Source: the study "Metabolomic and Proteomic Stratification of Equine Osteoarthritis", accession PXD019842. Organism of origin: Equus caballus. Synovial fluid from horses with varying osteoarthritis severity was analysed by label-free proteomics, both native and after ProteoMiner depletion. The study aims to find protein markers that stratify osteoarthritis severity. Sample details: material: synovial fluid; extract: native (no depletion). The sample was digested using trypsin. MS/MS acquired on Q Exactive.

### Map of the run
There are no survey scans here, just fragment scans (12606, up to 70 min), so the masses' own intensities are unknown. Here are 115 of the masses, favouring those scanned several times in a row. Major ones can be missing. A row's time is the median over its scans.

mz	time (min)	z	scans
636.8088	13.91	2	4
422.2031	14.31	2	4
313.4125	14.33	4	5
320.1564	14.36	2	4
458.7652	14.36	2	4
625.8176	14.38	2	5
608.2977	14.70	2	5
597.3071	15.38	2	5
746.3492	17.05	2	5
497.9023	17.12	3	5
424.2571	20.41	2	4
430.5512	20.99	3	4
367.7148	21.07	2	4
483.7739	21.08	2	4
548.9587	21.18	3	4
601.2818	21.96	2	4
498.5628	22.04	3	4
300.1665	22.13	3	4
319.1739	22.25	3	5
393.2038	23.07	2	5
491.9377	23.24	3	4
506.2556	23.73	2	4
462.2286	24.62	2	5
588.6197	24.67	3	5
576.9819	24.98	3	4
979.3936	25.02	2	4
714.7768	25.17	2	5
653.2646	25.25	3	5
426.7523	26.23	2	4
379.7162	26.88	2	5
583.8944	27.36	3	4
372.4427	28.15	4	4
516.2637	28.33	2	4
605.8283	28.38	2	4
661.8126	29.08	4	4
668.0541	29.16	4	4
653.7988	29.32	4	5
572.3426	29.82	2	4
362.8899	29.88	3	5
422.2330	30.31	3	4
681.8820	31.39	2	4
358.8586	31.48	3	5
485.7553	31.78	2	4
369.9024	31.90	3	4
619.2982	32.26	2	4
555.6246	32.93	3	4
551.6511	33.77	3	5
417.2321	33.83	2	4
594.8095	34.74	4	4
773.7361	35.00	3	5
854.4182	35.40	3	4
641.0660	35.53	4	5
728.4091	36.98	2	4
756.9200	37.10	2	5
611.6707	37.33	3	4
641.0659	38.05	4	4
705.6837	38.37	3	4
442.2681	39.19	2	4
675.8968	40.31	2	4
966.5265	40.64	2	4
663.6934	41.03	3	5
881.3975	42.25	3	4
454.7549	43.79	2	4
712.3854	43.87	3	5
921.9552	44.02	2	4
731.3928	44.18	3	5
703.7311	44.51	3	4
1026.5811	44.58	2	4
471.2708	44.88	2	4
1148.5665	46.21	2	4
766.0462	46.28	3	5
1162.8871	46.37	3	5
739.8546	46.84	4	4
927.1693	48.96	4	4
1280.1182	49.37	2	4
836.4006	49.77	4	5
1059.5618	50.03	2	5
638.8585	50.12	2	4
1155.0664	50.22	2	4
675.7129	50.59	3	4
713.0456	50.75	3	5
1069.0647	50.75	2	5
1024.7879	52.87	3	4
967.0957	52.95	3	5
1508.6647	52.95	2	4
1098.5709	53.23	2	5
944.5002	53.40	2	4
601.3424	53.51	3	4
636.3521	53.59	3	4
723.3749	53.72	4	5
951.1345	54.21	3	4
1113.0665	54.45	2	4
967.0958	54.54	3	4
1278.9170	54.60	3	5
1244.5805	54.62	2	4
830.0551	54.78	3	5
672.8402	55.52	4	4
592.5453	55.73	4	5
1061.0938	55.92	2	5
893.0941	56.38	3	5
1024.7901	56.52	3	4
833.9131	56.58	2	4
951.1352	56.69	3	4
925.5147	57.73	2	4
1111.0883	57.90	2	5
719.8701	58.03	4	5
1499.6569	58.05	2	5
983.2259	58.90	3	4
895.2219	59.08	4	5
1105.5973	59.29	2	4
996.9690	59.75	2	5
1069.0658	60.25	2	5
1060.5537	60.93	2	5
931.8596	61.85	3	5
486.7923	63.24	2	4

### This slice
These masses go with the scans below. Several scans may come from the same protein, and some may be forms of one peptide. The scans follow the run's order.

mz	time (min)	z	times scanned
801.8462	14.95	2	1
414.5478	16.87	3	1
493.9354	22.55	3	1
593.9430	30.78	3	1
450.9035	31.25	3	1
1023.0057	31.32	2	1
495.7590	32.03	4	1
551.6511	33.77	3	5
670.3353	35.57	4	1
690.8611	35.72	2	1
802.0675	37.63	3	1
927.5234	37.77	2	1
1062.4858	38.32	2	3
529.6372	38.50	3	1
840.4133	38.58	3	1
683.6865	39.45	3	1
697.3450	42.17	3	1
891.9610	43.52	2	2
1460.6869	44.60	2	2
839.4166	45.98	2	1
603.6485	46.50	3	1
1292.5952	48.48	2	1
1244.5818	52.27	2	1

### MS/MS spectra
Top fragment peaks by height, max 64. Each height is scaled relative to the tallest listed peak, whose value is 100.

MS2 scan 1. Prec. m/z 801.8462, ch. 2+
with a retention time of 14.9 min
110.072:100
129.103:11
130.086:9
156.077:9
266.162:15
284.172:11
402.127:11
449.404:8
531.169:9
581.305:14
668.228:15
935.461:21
Fragment ions:
y2: 284.172
y5: 581.305
y8: 935.461
b3: 402.127
b4: 531.169
b5: 668.228
y1-H2O: 129.103
y1-NH3: 130.086
y2-H2O: 266.162
Imm-H: 110.072
Peptide: [+57.0215]-DDNEHPQEPAEHK, 35%
Source protein: Serpin family A member 1 (SERPINA1, F7CYP1), if the peptide is right

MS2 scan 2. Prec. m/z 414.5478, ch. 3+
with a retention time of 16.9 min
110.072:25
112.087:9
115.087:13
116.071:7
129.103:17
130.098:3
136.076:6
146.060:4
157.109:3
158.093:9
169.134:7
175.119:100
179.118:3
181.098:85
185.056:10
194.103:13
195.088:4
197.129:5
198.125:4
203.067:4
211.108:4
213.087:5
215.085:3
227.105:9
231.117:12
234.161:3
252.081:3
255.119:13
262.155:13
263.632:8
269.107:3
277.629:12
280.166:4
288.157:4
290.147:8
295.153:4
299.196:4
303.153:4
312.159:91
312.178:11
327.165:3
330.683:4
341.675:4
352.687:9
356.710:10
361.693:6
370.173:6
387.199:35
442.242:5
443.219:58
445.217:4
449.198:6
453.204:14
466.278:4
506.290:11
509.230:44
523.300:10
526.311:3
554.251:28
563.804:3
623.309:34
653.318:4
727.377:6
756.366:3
Fragment ions:
y1: 175.119
y2: 290.147
y3: 387.199
y3++: 194.103
y7: 727.377
y8++: 442.242
y9++: 506.290
y10++: 563.804
b7: 756.366
y1-H2O: 157.109
y1-NH3: 158.093
y3-NH3: 370.173
y5-NH3++: 263.632
a2: 203.067
internal VPD: 312.159
Imm-R-NH3: 112.087
Peptide: DN[+0.9840]KRPSGVPDR, 99%
Source protein: Immmunoglobulin lambda light chain variable region (IGL, A0A0A1E998)

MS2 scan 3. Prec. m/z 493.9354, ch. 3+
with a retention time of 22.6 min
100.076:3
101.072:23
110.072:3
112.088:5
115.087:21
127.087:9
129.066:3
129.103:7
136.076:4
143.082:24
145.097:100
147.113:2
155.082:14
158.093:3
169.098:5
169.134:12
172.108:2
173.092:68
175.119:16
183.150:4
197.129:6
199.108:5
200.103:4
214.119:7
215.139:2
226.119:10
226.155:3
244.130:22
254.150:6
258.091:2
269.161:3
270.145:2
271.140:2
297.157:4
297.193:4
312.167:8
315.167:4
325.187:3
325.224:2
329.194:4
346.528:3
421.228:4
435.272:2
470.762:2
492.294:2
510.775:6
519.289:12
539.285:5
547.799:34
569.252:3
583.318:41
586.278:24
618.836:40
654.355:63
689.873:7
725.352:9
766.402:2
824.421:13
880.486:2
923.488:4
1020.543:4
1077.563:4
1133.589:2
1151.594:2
Fragment ions:
y1: 175.119
y3: 329.194
y5: 586.278
y7++: 421.228
y8++: 470.762
y9++: 519.289
y10++: 547.799
y11++: 583.318
y12++: 618.836
y13++: 654.355
y14++: 689.873
b2: 173.092
b3: 244.130
b4: 315.167
b12: 1151.594
y1-NH3: 158.093
y3-NH3: 312.167
y5-NH3: 569.252
y6-NH3: 725.352
y7-NH3: 824.421
y8-NH3: 923.488
y9-NH3: 1020.543
y9-NH3++: 510.775
y10-NH3: 1077.563
y10-NH3++: 539.285
b2-H2O: 155.082
b3-H2O: 226.119
b4-H2O: 297.157
b12-H2O: 1133.589
a2: 145.097
internal AG-CO: 101.072
internal AA-CO: 115.087
internal AG: 129.066
internal AA: 143.082
internal PV-CO: 169.134
internal PV: 197.129
internal AAG: 200.103
internal AAA: 214.119
internal GPV: 254.150
internal PC[+57.0215]: 258.091
internal AAAG: 271.140
internal AGPV: 325.187
Imm-R-NH3: 112.088
Peptide: TAAAAGPVVRPC[+57.0215]PGR, 99%
Source protein: Alpha-2-HS-glycoprotein (AHSG, A0A5F5Q0V8)

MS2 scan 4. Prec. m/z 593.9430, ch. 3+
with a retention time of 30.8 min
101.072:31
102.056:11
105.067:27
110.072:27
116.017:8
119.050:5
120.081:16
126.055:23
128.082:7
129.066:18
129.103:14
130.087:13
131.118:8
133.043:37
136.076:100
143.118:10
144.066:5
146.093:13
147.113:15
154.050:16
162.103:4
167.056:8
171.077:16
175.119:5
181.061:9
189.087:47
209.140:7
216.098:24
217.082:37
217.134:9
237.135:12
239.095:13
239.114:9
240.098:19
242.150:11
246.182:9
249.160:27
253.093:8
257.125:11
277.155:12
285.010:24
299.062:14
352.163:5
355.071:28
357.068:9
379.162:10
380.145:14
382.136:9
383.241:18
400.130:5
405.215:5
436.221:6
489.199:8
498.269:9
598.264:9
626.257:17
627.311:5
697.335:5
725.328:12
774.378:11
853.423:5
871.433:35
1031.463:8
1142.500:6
Fragment ions: no assignments
Peptide: not identified

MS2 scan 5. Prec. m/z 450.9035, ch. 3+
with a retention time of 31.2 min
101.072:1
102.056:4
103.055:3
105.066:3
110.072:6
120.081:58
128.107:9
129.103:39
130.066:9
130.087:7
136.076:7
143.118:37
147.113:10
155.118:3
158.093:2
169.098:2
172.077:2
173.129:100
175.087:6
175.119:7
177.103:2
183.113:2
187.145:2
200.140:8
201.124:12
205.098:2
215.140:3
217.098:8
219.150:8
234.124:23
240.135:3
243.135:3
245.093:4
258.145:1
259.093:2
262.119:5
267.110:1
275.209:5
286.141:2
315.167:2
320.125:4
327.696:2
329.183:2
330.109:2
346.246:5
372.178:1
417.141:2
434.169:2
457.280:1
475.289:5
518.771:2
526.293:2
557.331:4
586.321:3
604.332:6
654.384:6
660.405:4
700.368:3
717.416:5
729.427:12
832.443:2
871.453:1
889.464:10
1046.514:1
Fragment ions:
y1: 147.113
y2: 275.209
y3: 346.246
y4: 475.289
y5: 604.332
y6: 717.416
y7: 832.443
y8: 889.464
y9++: 518.771
b2: 201.124
b3: 315.167
y1-H2O: 129.103
y1-NH3: 130.087
y4-H2O: 457.280
y5-H2O: 586.321
y8-H2O: 871.453
b2-H2O: 183.113
a2: 173.129
internal FG-CO: 177.103
internal AK: 200.140
internal FG: 205.098
internal IE-CO: 215.140
internal NF-CO: 234.124
internal IE: 243.135
internal EE: 259.093
internal NF: 262.119
internal GDI: 286.141
internal FGD: 320.125
internal EAK: 329.183
internal IEE: 372.178
internal NFGD: 434.169
Imm-E: 102.056
Imm-F: 120.081
Peptide: SINFGDIEEAKK, 99%
Source protein: a variant or close relative of Serpin family A member 1 (SERPINA1, F7CYP1)

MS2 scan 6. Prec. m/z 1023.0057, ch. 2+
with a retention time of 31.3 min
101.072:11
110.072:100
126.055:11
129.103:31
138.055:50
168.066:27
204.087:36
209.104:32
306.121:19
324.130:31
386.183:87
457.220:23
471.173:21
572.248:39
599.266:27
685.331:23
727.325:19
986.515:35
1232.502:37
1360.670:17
Fragment ions:
y8: 986.515
y11: 1360.670
b3: 386.183
b4: 457.220
b5: 572.248
b6: 685.331
y1-H2O: 129.103
internal HA: 209.104
internal HAD: 324.130
internal PEDE: 471.173
internal PEDEK: 599.266
internal PEDEKQ: 727.325
Imm-Q: 101.072
Imm-H: 110.072
Peptide: TFHADIC[+57.0215]TLPEDEKQIK, 90%
Source protein: Albumin (ALB, P35747)

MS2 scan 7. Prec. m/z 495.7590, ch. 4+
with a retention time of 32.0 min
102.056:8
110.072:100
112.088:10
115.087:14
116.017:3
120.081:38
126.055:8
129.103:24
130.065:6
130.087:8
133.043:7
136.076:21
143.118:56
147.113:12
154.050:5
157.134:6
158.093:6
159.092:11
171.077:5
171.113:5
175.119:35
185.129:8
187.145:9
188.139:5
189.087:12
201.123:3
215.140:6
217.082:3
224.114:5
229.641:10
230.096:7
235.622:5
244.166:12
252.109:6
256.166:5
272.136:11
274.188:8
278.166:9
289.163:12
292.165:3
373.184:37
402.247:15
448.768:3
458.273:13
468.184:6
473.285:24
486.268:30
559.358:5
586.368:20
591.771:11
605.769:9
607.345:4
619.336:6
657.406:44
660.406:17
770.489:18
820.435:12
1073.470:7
Fragment ions:
y1: 175.119
y2: 289.163
y3: 402.247
y4: 473.285
y5: 586.368
y6: 657.406
y7: 770.489
y11++: 619.336
b2: 217.082
b3: 373.184
b4: 486.268
b5++: 292.165
b9: 1073.470
b10++: 605.769
y1-NH3: 158.093
y2-NH3: 272.136
a2: 189.087
a4: 458.273
internal LA-CO: 157.134
internal LA: 185.129
internal NH-CO: 224.114
internal NH: 252.109
internal ALA: 256.166
internal SENH: 468.184
Imm-E: 102.056
Imm-H: 110.072
Imm-R-NH3: 112.088
Imm-C(cam): 133.043
Peptide: SERLPC[+57.0215]SENHLALALNR, 99%
Source protein: Albumin (ALB, P35747)

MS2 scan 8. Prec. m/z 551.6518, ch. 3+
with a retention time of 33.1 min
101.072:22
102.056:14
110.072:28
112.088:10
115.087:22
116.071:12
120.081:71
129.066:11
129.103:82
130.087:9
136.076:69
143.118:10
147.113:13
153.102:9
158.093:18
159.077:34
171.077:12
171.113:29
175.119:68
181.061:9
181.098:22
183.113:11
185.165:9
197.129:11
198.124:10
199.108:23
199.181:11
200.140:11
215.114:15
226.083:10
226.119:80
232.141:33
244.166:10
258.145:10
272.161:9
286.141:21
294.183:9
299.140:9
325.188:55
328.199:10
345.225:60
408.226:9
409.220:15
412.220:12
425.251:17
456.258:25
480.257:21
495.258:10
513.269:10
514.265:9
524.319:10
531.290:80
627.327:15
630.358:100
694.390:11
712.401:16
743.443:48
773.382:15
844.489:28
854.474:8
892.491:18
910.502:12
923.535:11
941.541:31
Fragment ions:
y1: 175.119
y2: 232.141
y3: 345.225
y4: 531.290
y5: 630.358
y6: 743.443
y7: 844.489
y8: 941.541
b2: 200.140
b4: 425.251
b5: 524.319
b7: 712.401
b9: 910.502
y1-NH3: 158.093
y2-NH3: 215.114
y3-NH3: 328.199
y4-NH3: 514.265
y8-H2O: 923.535
b2-NH3: 183.113
b4-NH3: 408.226
b7-H2O: 694.390
b9-H2O: 892.491
internal IG-CO: 143.118
internal IG: 171.113
internal TP-H2O: 181.098
internal PQ-CO: 198.124
internal TP: 199.108
internal PQ: 226.119
internal VE[+57.0215]-CO: 258.145
internal VE[+57.0215]: 286.141
internal PQV: 325.188
internal PQVS: 412.220
internal PQVST: 513.269
Imm-Q: 101.072
Imm-R-NH3: 112.088
Peptide: KAPQVSTPTLVE[+57.0215]IGR, 90%
Source protein: Albumin (ALB, P35747)

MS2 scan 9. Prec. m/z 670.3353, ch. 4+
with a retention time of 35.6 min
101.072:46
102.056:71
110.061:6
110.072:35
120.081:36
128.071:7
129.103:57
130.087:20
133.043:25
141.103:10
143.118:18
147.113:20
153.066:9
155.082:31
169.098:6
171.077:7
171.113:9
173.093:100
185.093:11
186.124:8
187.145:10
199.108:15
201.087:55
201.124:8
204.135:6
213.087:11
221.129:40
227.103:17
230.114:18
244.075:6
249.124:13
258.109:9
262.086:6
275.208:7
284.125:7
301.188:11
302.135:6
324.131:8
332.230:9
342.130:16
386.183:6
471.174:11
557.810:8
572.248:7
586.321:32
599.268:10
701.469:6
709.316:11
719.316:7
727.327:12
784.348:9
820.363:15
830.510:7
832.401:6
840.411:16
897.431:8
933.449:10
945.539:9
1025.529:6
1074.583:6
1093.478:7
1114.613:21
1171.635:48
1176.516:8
Fragment ions:
y1: 147.113
y2: 332.230
y5: 701.469
y6: 830.510
y7: 945.539
y8: 1074.583
y9: 1171.635
y9++: 586.321
b2: 201.087
b3: 302.135
y1-H2O: 129.103
y1-NH3: 130.087
b3-H2O: 284.125
a2: 173.093
internal HAD: 324.131
internal PED: 342.130
internal TFH: 386.183
internal PEDE: 471.174
internal PEDEK: 599.268
internal PEDEKQ: 727.327
Imm-Q: 101.072
Imm-E: 102.056
Imm-H: 110.072
Imm-F: 120.081
Imm-C(cam): 133.043
Peptide: AETFTFHADIC[+57.0215]TLPEDEKQIK[+57.0215]K, 20%; or AETFTFHADIC[+57.0215]TLPEDEK[+57.0215]QIKK, 20%
The fragments leave the site open.
Source protein: Albumin (ALB, P35747), if the peptide is right

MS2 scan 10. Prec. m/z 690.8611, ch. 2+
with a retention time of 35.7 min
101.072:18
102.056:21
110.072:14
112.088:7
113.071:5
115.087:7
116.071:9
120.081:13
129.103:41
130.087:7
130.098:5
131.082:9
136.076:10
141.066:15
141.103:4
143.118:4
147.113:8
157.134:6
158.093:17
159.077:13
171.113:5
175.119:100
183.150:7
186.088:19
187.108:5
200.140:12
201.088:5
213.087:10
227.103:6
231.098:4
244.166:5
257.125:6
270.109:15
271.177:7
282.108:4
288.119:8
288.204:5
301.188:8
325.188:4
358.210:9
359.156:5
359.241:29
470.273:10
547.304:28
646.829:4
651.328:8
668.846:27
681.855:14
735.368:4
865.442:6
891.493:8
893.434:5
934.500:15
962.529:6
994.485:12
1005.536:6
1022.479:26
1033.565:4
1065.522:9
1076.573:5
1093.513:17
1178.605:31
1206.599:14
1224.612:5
Fragment ions: no assignments
Peptide: no confident match

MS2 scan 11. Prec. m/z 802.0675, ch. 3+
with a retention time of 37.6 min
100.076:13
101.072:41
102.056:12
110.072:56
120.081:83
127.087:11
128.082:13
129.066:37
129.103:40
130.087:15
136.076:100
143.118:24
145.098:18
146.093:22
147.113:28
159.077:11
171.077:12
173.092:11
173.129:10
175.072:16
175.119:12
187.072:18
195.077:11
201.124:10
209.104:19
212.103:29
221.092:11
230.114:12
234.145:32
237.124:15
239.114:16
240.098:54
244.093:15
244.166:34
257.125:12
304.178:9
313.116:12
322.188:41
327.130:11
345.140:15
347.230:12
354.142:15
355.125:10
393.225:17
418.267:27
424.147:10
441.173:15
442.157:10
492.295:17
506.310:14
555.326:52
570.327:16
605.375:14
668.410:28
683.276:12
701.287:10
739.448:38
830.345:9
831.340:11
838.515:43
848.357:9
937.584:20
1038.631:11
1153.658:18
Fragment ions:
y1: 147.113
y2: 234.145
y3: 347.230
y4: 418.267
y5: 555.326
y6: 668.410
y7: 739.448
y8: 838.515
y9: 937.584
y10: 1038.631
y11: 1153.658
b2: 257.125
b7: 701.287
b8: 848.357
y1-H2O: 129.103
y1-NH3: 130.087
y4-NH3++: 201.124
b2-H2O: 239.114
b2-NH3: 240.098
b3-H2O: 354.142
b3-NH3: 355.125
b4-H2O: 441.173
b4-NH3: 442.157
b7-H2O: 683.276
b8-H2O: 830.345
a1: 101.072
internal SS: 175.072
internal HA: 209.104
internal TQ-H2O: 212.103
internal TQ: 230.114
internal QN[+0.9840]: 244.093
internal ALH: 322.188
internal TQD-H2O: 327.130
internal TQD: 345.140
internal ALHA: 393.225
Imm-H: 110.072
Imm-F: 120.081
Peptide: QQN[+0.9840]SQGGFSSTQDTVVALHALSK, 95%
Source protein: Alpha-2-macroglobulin (A2M, F6RI47)

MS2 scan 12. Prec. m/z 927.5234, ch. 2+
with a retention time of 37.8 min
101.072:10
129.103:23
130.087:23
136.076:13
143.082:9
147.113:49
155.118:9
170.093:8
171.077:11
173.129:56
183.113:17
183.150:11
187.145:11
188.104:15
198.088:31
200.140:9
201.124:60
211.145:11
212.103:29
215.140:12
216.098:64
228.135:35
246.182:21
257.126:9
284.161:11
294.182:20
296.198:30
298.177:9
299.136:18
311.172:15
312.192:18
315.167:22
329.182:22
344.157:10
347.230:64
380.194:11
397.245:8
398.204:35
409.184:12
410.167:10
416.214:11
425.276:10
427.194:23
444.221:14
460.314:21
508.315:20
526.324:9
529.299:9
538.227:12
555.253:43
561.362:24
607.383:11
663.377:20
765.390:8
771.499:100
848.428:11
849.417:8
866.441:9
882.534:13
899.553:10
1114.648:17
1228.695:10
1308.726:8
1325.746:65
Fragment ions:
y1: 147.113
y2: 246.182
y3: 347.230
y4: 460.314
y5: 561.362
y7: 771.499
y8: 899.553
y10: 1114.648
y11: 1228.695
y12: 1325.746
y12++: 663.377
b2: 201.124
b5: 529.299
y1-H2O: 129.103
y1-NH3: 130.087
y8-NH3: 882.534
y12-NH3: 1308.726
b2-H2O: 183.113
b3-H2O: 296.198
a2: 173.129
internal PL-CO: 183.150
internal LT-CO: 187.145
internal NT-CO: 188.104
internal NT-H2O: 198.088
internal IN-CO: 200.140
internal PL: 211.145
internal PN: 212.103
internal LT: 215.140
internal NT: 216.098
internal IN: 228.135
internal QQ: 257.126
internal PLT-H2O: 294.182
internal PNS: 299.136
internal INT-H2O: 311.172
internal PLT: 312.192
internal SIN: 315.167
internal INT: 329.182
internal SQQ: 344.157
internal SINT: 416.214
internal PLTI: 425.276
internal NTPN: 427.194
internal PLTIT: 526.324
internal PNSQQ: 555.253
Imm-Q: 101.072
Peptide: LSINTPNSQQPLTITVK, 99%
Source protein: Complement C3 (C3, A0A9L0RG95)

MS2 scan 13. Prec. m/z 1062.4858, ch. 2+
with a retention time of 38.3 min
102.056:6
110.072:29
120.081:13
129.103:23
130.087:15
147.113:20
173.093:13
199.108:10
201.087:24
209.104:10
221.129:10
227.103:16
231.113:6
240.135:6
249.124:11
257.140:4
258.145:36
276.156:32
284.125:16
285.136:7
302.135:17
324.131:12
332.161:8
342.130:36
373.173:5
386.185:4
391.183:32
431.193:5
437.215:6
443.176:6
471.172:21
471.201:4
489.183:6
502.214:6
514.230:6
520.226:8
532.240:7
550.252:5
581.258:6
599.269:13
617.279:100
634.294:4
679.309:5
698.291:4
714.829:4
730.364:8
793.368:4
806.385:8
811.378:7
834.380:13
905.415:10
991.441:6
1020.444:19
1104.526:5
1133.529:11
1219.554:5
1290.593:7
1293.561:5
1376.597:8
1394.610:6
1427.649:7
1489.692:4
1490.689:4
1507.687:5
Fragment ions:
y1: 147.113
y2: 276.156
y3: 391.183
y4: 520.226
y5: 617.279
y6: 730.364
y8: 991.441
y9: 1104.526
y10: 1219.554
y11: 1290.593
y12: 1427.649
b2: 201.087
b3: 302.135
b5: 550.252
b7: 834.380
b8: 905.415
b9: 1020.444
b10: 1133.529
b11: 1293.561
b12: 1394.610
b13: 1507.687
y1-H2O: 129.103
y1-NH3: 130.087
y2-H2O: 258.145
y3-H2O: 373.173
y4-H2O: 502.214
y5-H2O: 599.269
b3-H2O: 284.125
b4-H2O: 431.193
b5-H2O: 532.240
b6-H2O: 679.309
b12-H2O: 1376.597
b13-H2O: 1489.692
a2: 173.093
a7: 806.385
internal PE-CO: 199.108
internal HA: 209.104
internal TF-CO: 221.129
internal PE: 227.103
internal TF-H2O: 231.113
internal TF: 249.124
internal FH-CO: 257.140
internal FH: 285.136
internal HAD: 324.131
internal PED: 342.130
internal TFH: 386.185
internal HADI: 437.215
internal PEDE: 471.172
internal FHAD: 471.201
Imm-E: 102.056
Imm-H: 110.072
Imm-F: 120.081
b13-H2O isotope: 1490.689
Peptide: AETFTFHADIC[+57.0215]TLPEDEK, 99%
Source protein: Albumin (ALB, P35747)

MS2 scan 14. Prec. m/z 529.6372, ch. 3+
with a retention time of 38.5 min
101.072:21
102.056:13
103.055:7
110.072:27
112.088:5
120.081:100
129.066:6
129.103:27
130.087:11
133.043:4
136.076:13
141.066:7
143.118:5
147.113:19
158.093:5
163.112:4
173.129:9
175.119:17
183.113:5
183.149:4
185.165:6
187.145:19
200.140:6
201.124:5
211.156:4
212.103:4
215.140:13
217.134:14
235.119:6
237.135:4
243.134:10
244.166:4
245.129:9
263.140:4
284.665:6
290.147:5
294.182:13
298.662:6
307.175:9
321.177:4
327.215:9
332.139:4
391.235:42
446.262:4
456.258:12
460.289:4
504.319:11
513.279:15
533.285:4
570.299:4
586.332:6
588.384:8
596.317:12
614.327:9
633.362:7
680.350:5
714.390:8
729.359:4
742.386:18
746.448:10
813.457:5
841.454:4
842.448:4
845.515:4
Fragment ions:
y1: 147.113
y2: 294.182
y3: 391.235
y4: 504.319
y5: 633.362
y6: 746.448
y7: 845.515
b3: 327.215
b4: 456.258
b5: 513.279
b6: 614.327
b7: 742.386
b8: 841.454
y1-H2O: 129.103
y1-NH3: 130.087
b6-H2O: 596.317
b6-H2O++: 298.662
b10-H2O++: 533.285
a6: 586.332
a7: 714.390
a8: 813.457
internal IE-CO: 215.140
internal PF-CO: 217.134
internal IE: 243.134
internal PF: 245.129
Imm-Q: 101.072
Imm-E: 102.056
Imm-R-NH3: 112.088
Imm-F: 120.081
Peptide: RVAEGTQVIELPFK, 99%
Source protein: Antithrombin-III (SERPINC1, A0A9L0S3J2)

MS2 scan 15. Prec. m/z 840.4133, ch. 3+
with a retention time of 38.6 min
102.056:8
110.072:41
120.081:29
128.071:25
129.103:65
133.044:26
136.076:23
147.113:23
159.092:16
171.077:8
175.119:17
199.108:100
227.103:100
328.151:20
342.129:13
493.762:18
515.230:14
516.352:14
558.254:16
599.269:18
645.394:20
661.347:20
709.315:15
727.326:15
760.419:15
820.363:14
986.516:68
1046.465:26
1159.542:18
Fragment ions:
y1: 147.113
y4: 516.352
y5: 645.394
y6: 760.419
y8: 986.516
y8++: 493.762
b2: 227.103
b3: 328.151
b9: 1046.465
b10: 1159.542
y1-H2O: 129.103
b5-H2O: 558.254
a2: 199.108
internal PED: 342.129
internal PEDEK: 599.269
internal PEDEKQ: 727.326
Imm-E: 102.056
Imm-H: 110.072
Imm-F: 120.081
Imm-C(cam): 133.044
Peptide: [+26.0157]-AETFTFHADIC[+57.0215]TLPEDEKQIK, 35%
Source protein: Albumin (ALB, P35747), if the peptide is right

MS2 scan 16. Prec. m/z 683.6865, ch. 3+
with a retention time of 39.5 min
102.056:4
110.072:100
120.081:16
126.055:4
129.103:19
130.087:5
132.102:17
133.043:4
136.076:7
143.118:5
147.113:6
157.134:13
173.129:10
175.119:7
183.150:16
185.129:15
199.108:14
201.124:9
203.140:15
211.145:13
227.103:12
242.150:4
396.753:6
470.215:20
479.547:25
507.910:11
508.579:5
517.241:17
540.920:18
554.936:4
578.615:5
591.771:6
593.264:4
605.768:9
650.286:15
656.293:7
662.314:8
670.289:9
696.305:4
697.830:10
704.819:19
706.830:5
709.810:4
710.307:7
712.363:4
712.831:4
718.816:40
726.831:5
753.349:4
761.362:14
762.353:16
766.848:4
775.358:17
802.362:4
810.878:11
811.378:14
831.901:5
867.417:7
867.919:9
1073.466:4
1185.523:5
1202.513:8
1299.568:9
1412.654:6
Fragment ions:
y1: 132.102
y2: 203.140
b2: 211.145
b6: 712.363
b12: 1412.654
b12++: 706.830
b13++: 775.358
b14++: 831.901
b15++: 867.417
y2-H2O: 185.129
b12-H2O++: 697.830
b13-NH3++: 766.848
a2: 183.150
Imm-E: 102.056
Imm-H: 110.072
Imm-C(cam): 133.043
b15++ isotope: 867.919
Peptide: LPESERLPC[+57.0215]SENHLALAL, 90%
Source protein: Albumin (ALB, P35747)

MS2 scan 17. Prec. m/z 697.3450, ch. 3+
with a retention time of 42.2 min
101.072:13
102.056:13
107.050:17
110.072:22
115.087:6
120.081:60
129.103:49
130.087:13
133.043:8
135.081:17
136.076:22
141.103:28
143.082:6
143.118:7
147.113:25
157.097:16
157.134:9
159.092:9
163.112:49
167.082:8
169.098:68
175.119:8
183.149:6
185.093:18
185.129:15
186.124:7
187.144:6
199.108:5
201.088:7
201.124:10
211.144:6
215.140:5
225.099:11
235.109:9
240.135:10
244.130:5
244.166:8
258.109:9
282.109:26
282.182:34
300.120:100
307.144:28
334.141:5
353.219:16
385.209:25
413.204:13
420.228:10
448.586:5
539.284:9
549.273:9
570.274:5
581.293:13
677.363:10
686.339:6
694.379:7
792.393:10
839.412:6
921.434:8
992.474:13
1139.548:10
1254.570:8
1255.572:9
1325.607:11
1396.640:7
Fragment ions:
y1: 147.113
y2: 307.144
y3: 420.228
y4: 549.273
y5: 677.363
y6: 792.393
y7: 921.434
y8: 992.474
y9: 1139.548
y9++: 570.274
y10: 1254.570
y11: 1325.607
y12: 1396.640
y15++: 839.412
b2: 185.093
b3: 300.120
b4: 413.204
b6: 581.293
b7: 694.379
y1-H2O: 129.103
y1-NH3: 130.087
b2-H2O: 167.082
b3-H2O: 282.109
a2: 157.097
a4: 385.209
internal AA-CO: 115.087
internal PA-CO: 141.103
internal AA: 143.082
internal AL-CO: 157.134
internal PA: 169.098
internal LP-CO: 183.149
internal AL: 185.129
internal AE: 201.088
internal LP: 211.144
internal DK: 244.130
internal AAD: 258.109
internal LPA: 282.182
internal ADF: 334.141
internal PALA: 353.219
internal PALAAD: 539.284
Imm-E: 102.056
Imm-F: 120.081
Imm-C(cam): 133.043
y10 isotope: 1255.572
Peptide: PSDLPALAADFAEDKEIC[+57.0215]K, 99%
Source protein: Albumin (ALB, P35747)

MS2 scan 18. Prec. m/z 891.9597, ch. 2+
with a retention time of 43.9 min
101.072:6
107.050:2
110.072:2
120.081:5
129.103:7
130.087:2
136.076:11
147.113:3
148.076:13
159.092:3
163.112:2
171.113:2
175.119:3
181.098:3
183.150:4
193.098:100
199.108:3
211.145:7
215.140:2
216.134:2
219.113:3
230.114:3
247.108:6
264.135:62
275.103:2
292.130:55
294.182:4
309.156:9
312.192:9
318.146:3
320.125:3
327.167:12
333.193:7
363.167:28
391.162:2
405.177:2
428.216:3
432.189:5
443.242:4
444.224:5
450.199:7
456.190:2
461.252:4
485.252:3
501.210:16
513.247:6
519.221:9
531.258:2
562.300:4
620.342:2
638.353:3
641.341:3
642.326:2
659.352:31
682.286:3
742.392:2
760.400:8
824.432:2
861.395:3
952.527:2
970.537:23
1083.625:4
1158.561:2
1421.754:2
Fragment ions:
y1: 147.113
y2: 333.193
y3: 461.252
y4: 562.300
y5: 659.352
y6: 760.400
y8: 970.537
y9: 1083.625
b2: 292.130
b3: 363.167
b4: 450.199
y1-H2O: 129.103
y1-NH3: 130.087
y3-H2O: 443.242
y3-NH3: 444.224
y5-H2O: 641.341
y5-NH3: 642.326
y6-H2O: 742.392
y8-H2O: 952.527
b4-H2O: 432.189
b5-H2O: 519.221
b6-H2O: 682.286
a1: 193.098
a2: 264.135
internal TP-CO: 171.113
internal TP-H2O: 181.098
internal LP-CO: 183.150
internal TP: 199.108
internal LP: 211.145
internal LT: 215.140
internal TQ: 230.114
internal PLT-H2O: 294.182
internal PTQ-H2O: 309.156
internal PLT: 312.192
internal PTQ: 327.167
internal TPTQ: 428.216
internal PTQW: 513.247
internal PLTPTQ: 638.353
Imm-Q: 101.072
Imm-Y: 136.076
Imm-W: 159.092
Peptide: [+57.0215]-YAASSYLPLTPTQWK, 75%
Source protein: Immmunoglobulin lambda light chain variable region (IGL, A0A0A1E487), if the peptide is right

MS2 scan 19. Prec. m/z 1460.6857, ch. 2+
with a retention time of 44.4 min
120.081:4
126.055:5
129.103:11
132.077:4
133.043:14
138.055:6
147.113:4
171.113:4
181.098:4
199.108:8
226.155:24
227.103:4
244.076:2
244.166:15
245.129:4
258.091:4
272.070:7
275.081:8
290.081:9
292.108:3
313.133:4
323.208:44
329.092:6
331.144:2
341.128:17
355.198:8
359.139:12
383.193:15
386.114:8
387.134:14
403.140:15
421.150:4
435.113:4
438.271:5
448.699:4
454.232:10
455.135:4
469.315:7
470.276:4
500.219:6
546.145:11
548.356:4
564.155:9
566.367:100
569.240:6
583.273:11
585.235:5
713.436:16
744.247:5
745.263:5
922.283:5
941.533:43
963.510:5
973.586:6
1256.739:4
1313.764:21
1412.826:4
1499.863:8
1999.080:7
Fragment ions:
y1: 147.113
y2: 244.166
y4: 469.315
y5: 566.367
y6: 713.436
y8: 973.586
y11: 1256.739
y12: 1313.764
y13: 1412.826
y14: 1499.863
y18: 1999.080
b2: 290.081
b5: 564.155
b8: 922.283
y1-H2O: 129.103
y2-H2O: 226.155
b2-H2O: 272.070
b3-H2O: 329.092
b4-H2O: 386.114
b5-H2O: 546.145
b7-H2O: 744.247
internal PT-CO: 171.113
internal PT-H2O: 181.098
internal PT: 199.108
internal PE: 227.103
internal FP: 245.129
internal C[+57.0215]P: 258.091
internal C[+57.0215]GG: 275.081
internal PPK: 323.208
internal C[+57.0215]PT-H2O: 341.128
internal C[+57.0215]PT: 359.139
internal C[+57.0215]PE: 387.134
internal C[+57.0215]GGC[+57.0215]: 435.113
internal FPPK: 470.276
internal PEC[+57.0215]L: 500.219
internal PTC[+57.0215]PE: 585.235
internal PTC[+57.0215]PEC[+57.0215]: 745.263
Imm-F: 120.081
Imm-C(cam): 133.043
Peptide: EC[+57.0215]GGC[+57.0215]PTC[+57.0215]PEC[+57.0215]LSVGPSVFIFPPKPK, 99%
Source protein: a variant or close relative of Immunoglobulin heavy constant mu (IGHM, A0A5F5PLA4)

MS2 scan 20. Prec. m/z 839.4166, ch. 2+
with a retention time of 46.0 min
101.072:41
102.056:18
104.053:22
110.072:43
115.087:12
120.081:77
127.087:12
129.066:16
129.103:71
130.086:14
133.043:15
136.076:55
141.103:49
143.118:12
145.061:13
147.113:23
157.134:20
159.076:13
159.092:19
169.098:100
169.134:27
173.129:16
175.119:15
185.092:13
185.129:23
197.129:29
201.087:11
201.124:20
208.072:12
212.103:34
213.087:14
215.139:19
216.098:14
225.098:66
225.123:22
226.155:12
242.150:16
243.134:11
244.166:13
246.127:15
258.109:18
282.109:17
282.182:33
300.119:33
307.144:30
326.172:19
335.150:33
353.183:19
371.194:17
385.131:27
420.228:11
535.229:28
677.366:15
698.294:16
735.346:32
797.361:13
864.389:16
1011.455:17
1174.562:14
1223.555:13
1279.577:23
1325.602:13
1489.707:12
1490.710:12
Relative to scan 17, the neutral mass is about 412.19 Da lighter. The peaks in common include scan 17's y1, y2, y3, y5 and y11. Moved by the same mass: scan 17's b6 to 169.098 (b2 here), b7 to 282.182 (b3 here).
Fragment ions:
y1: 147.113
y2: 307.144
y3: 420.228
y5: 677.366
y11: 1325.602
b2: 169.098
b3: 282.182
y1-H2O: 129.103
y1-NH3: 130.086
a2: 141.103
internal AAD: 258.109
internal LAAD: 371.194
Imm-E: 102.056
Imm-F: 120.081
Imm-C(cam): 133.043
Peptide: PALAADFAEDKEIC[+57.0215]K, 99%
Source protein: Albumin (ALB, P35747)

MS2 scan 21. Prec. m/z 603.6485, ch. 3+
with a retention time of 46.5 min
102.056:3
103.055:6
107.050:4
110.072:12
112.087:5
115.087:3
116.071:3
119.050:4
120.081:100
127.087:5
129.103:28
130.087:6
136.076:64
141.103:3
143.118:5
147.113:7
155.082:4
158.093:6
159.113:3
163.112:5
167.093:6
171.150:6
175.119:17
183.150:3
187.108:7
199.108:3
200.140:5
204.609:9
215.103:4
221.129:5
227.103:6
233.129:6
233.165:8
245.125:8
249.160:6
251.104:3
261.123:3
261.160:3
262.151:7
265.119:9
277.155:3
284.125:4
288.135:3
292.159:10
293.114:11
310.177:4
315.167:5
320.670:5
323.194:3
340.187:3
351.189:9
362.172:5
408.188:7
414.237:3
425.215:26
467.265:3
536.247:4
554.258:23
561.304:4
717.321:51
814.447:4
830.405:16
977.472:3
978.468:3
Fragment ions:
y1: 175.119
y2: 262.151
y3: 425.215
y4: 554.258
y5: 717.321
y6: 830.405
y7: 977.472
b2: 200.140
b3: 315.167
b4: 414.237
b5: 561.304
y1-NH3: 158.093
y2-NH3: 245.125
y3-NH3: 408.188
y4-H2O: 536.247
b4-NH3++: 199.108
b8-H2O: 814.447
internal DV-CO: 187.108
internal DV: 215.103
internal FL-CO: 233.165
internal LY-CO: 249.160
internal YS: 251.104
internal FL: 261.160
internal YE-CO: 265.119
internal LY: 277.155
internal YE: 293.114
internal DVF: 362.172
Imm-E: 102.056
Imm-R-NH3: 112.087
Imm-F: 120.081
Imm-Y: 136.076
y7 isotope: 978.468
Peptide: AKDVFLGTFLYEYSR, 99%
Source protein: Albumin (ALB, P35747)

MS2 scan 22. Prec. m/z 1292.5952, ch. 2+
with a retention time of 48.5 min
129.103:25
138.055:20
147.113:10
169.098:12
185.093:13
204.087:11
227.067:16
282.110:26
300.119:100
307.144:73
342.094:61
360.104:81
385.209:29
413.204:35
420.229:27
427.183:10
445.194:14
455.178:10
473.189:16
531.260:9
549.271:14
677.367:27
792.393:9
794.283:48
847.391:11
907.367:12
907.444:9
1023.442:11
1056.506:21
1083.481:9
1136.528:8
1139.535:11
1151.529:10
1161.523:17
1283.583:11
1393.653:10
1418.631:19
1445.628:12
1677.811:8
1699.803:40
Compared with scan 17, the neutral mass is about 494.16 Da heavier. The peaks in common include scan 17's y1, y2, y3, y4, y5, y6 and y9. Shifted by that mass: scan 17's b3 to 794.283 (b7 here), b4 to 907.367 (b8 here).
Fragment ions:
y1: 147.113
y2: 307.144
y3: 420.229
y4: 549.271
y5: 677.367
y6: 792.393
y9: 1139.535
y15: 1677.811
y19++: 1056.506
b3: 360.104
b4: 473.189
b7: 794.283
b8: 907.367
y1-H2O: 129.103
y4-H2O: 531.260
b2-H2O: 227.067
b3-H2O: 342.094
b4-H2O: 455.178
a4: 445.194
p-H2O++: 1283.583
internal PA: 169.098
internal PS: 185.093
internal DLPS: 413.204
Peptide: EDDLPSDLPALAADFAEDKEIC[+57.0215]K with a sodium ion in place of a proton (+21.982 Da); the site is not settled, 90%
Source protein: Albumin (ALB, P35747)

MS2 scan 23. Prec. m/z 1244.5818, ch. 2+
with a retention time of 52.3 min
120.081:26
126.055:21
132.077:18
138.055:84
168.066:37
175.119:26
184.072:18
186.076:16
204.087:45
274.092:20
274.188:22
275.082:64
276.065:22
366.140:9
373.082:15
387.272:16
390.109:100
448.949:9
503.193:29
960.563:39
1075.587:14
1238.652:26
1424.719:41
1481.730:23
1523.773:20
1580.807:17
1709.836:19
Fragment ions:
y1: 175.119
y2: 274.188
y3: 387.272
y8: 960.563
y9: 1075.587
y10: 1238.652
y12: 1424.719
y13: 1523.773
b2: 275.082
b3: 390.109
b4: 503.193
b3-NH3: 373.082
internal C[+57.0215]D: 276.065
Imm-F: 120.081
Peptide: NC[+57.0215]DLFEE[+57.0215]VGEYDFQNALIVR, 35%; or NC[+57.0215]DLFEEVGE[+57.0215]YDFQNALIVR, 35%
The fragments leave the site open.
Source protein: Albumin (ALB, P35747), if the peptide is right

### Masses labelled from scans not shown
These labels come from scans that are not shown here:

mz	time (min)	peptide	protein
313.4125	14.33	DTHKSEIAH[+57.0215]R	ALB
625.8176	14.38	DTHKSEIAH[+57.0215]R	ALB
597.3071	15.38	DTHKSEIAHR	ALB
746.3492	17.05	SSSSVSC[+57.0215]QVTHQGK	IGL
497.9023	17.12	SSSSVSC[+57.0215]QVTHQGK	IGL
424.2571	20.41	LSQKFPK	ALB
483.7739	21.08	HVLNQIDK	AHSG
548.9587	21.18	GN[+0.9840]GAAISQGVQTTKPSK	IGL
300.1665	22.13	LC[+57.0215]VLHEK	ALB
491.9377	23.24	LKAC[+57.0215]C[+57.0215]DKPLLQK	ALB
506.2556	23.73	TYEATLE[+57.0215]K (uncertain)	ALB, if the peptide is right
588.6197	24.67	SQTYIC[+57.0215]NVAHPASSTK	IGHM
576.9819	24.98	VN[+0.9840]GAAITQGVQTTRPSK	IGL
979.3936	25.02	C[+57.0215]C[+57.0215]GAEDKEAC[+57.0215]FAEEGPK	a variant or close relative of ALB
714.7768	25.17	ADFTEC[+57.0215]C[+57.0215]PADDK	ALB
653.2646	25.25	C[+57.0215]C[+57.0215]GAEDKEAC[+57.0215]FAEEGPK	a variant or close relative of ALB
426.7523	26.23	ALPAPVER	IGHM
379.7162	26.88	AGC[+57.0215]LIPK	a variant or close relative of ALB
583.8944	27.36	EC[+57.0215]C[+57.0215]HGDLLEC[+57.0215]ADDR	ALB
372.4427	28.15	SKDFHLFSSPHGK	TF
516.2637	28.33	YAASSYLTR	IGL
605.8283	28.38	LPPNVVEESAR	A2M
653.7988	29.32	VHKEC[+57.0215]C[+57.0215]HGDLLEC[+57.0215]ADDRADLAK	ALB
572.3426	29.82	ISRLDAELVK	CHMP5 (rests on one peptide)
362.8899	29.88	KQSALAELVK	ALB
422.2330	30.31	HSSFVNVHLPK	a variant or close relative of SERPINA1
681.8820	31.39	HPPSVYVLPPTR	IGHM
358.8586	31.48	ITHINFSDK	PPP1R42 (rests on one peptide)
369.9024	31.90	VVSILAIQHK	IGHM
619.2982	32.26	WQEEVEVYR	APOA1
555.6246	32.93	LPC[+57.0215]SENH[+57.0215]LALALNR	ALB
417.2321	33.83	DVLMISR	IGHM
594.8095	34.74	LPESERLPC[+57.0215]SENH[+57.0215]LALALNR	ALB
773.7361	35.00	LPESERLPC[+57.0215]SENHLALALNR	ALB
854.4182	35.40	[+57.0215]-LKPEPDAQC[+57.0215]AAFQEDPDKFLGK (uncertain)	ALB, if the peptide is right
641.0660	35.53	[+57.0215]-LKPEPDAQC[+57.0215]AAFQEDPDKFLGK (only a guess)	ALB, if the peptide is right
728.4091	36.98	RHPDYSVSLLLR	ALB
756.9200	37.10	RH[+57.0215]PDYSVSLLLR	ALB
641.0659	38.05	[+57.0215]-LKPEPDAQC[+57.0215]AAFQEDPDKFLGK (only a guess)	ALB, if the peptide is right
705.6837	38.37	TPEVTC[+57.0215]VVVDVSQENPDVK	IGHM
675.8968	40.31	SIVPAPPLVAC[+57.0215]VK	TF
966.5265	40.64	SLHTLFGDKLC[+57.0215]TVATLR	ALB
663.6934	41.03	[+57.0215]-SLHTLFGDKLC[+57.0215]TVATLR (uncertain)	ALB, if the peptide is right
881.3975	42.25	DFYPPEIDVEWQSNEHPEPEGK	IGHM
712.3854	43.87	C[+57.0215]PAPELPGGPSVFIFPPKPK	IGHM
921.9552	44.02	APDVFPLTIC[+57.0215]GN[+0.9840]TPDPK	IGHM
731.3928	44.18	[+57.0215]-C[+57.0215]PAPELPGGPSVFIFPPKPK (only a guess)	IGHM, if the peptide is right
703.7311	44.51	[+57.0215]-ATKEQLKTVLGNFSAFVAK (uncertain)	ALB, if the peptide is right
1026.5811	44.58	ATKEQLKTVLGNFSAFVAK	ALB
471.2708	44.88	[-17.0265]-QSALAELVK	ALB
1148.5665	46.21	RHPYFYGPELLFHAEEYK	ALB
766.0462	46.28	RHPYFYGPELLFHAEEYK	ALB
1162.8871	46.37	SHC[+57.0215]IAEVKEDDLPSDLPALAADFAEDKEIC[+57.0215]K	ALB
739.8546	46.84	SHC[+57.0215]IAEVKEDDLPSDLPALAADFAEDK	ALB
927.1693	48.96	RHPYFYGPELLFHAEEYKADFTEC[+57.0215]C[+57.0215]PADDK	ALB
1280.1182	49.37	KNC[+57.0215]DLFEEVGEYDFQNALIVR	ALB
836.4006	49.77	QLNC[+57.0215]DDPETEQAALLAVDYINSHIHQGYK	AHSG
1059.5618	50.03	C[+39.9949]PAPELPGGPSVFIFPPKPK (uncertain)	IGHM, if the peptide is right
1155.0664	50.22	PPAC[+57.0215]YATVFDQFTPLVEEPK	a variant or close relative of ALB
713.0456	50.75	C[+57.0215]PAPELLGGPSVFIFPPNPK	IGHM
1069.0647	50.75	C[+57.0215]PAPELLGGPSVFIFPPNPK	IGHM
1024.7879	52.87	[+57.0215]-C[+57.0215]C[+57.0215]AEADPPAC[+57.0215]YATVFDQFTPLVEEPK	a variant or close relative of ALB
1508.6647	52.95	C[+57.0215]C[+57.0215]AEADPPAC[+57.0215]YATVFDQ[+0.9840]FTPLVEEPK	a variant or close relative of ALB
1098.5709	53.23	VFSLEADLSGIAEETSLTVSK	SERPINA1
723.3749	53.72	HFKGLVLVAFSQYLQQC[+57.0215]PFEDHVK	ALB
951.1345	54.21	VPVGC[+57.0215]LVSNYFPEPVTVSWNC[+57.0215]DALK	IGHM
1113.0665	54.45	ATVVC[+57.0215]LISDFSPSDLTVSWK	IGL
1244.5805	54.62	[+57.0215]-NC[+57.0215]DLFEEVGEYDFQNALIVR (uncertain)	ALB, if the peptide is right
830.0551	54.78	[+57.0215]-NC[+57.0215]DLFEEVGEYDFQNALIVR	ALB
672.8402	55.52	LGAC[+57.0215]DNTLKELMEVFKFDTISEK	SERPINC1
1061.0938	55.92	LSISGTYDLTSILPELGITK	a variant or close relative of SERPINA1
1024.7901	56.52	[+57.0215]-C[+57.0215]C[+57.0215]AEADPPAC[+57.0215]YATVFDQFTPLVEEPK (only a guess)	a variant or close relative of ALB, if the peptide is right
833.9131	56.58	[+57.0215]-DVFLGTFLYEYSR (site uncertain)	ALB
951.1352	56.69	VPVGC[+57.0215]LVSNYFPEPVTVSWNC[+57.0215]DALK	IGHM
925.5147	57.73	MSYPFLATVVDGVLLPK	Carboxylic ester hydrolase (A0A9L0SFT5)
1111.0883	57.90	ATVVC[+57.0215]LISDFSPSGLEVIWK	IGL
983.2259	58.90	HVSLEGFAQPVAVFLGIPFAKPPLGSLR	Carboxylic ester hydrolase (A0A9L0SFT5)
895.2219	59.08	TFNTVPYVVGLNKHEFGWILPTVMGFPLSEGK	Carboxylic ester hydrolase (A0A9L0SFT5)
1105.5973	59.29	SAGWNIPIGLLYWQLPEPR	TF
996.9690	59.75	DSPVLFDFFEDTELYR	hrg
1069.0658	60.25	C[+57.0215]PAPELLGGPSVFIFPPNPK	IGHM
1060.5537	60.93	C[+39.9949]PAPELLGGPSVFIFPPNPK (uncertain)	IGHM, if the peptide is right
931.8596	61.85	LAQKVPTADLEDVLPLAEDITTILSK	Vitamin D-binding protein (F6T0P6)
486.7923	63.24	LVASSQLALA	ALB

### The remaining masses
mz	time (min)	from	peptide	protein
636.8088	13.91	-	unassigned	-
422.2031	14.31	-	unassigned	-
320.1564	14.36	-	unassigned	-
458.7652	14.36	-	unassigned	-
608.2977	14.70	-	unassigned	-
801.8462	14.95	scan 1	[+57.0215]-DDNEHPQEPAEHK (only a guess)	SERPINA1, if the peptide is right
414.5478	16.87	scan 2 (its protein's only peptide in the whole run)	DN[+0.9840]KRPSGVPDR	IGL (rests on one peptide)
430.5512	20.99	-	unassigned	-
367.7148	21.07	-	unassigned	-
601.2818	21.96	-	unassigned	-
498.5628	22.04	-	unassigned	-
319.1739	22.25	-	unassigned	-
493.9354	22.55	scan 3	TAAAAGPVVRPC[+57.0215]PGR	AHSG
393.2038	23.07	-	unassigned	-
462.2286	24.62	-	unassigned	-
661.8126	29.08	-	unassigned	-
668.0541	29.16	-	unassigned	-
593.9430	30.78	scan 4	unassigned	-
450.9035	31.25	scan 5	SINFGDIEEAKK	a variant or close relative of SERPINA1
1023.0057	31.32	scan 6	TFHADIC[+57.0215]TLPEDEKQIK	ALB
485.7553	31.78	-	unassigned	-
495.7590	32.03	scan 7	SERLPC[+57.0215]SENHLALALNR	ALB
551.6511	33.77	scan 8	KAPQVSTPTLVE[+57.0215]IGR	ALB
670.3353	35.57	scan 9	AETFTFHADIC[+57.0215]TLPEDEKQIK[+57.0215]K (only a guess)	ALB, if the peptide is right
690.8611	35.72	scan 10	unassigned	-
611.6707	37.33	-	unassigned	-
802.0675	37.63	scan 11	QQN[+0.9840]SQGGFSSTQDTVVALHALSK	A2M
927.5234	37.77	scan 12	LSINTPNSQQPLTITVK	Complement C3 (A0A9L0RG95)
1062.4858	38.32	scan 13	AETFTFHADIC[+57.0215]TLPEDEK	ALB
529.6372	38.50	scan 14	RVAEGTQVIELPFK	SERPINC1
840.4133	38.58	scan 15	[+26.0157]-AETFTFHADIC[+57.0215]TLPEDEKQIK (only a guess)	ALB, if the peptide is right
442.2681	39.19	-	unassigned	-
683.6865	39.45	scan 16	LPESERLPC[+57.0215]SENHLALAL	ALB
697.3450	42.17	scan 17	PSDLPALAADFAEDKEIC[+57.0215]K	ALB
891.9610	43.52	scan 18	[+57.0215]-YAASSYLPLTPTQWK (uncertain)	IGL, if the peptide is right
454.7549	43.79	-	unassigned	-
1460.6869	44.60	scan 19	EC[+57.0215]GGC[+57.0215]PTC[+57.0215]PEC[+57.0215]LSVGPSVFIFPPKPK	a variant or close relative of IGHM
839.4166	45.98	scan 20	PALAADFAEDKEIC[+57.0215]K	ALB
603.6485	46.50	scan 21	AKDVFLGTFLYEYSR	ALB
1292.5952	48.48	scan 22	EDDLPSDLPALAADFAEDKEIC[+57.0215]K with a sodium ion in place of a proton (+21.982 Da); the site is not settled	ALB
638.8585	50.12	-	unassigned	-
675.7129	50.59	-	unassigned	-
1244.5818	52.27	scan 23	NC[+57.0215]DLFEE[+57.0215]VGEYDFQNALIVR (only a guess)	ALB, if the peptide is right
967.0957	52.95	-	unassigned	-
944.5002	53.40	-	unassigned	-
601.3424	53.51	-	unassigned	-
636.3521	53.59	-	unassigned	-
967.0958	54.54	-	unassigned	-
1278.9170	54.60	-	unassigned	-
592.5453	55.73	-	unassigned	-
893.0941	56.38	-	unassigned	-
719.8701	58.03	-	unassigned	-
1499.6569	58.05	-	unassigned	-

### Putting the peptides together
- Scans 6, 7, 8, 13, 16, 17, 20, 21 and 22: 9 peptides of Albumin (ALB, P35747). These scans cover residues 318-340, 345-359, 437-451, 463-482 and 527-547 of its 607 residues. Scans 9, 15 and 23 may belong here too.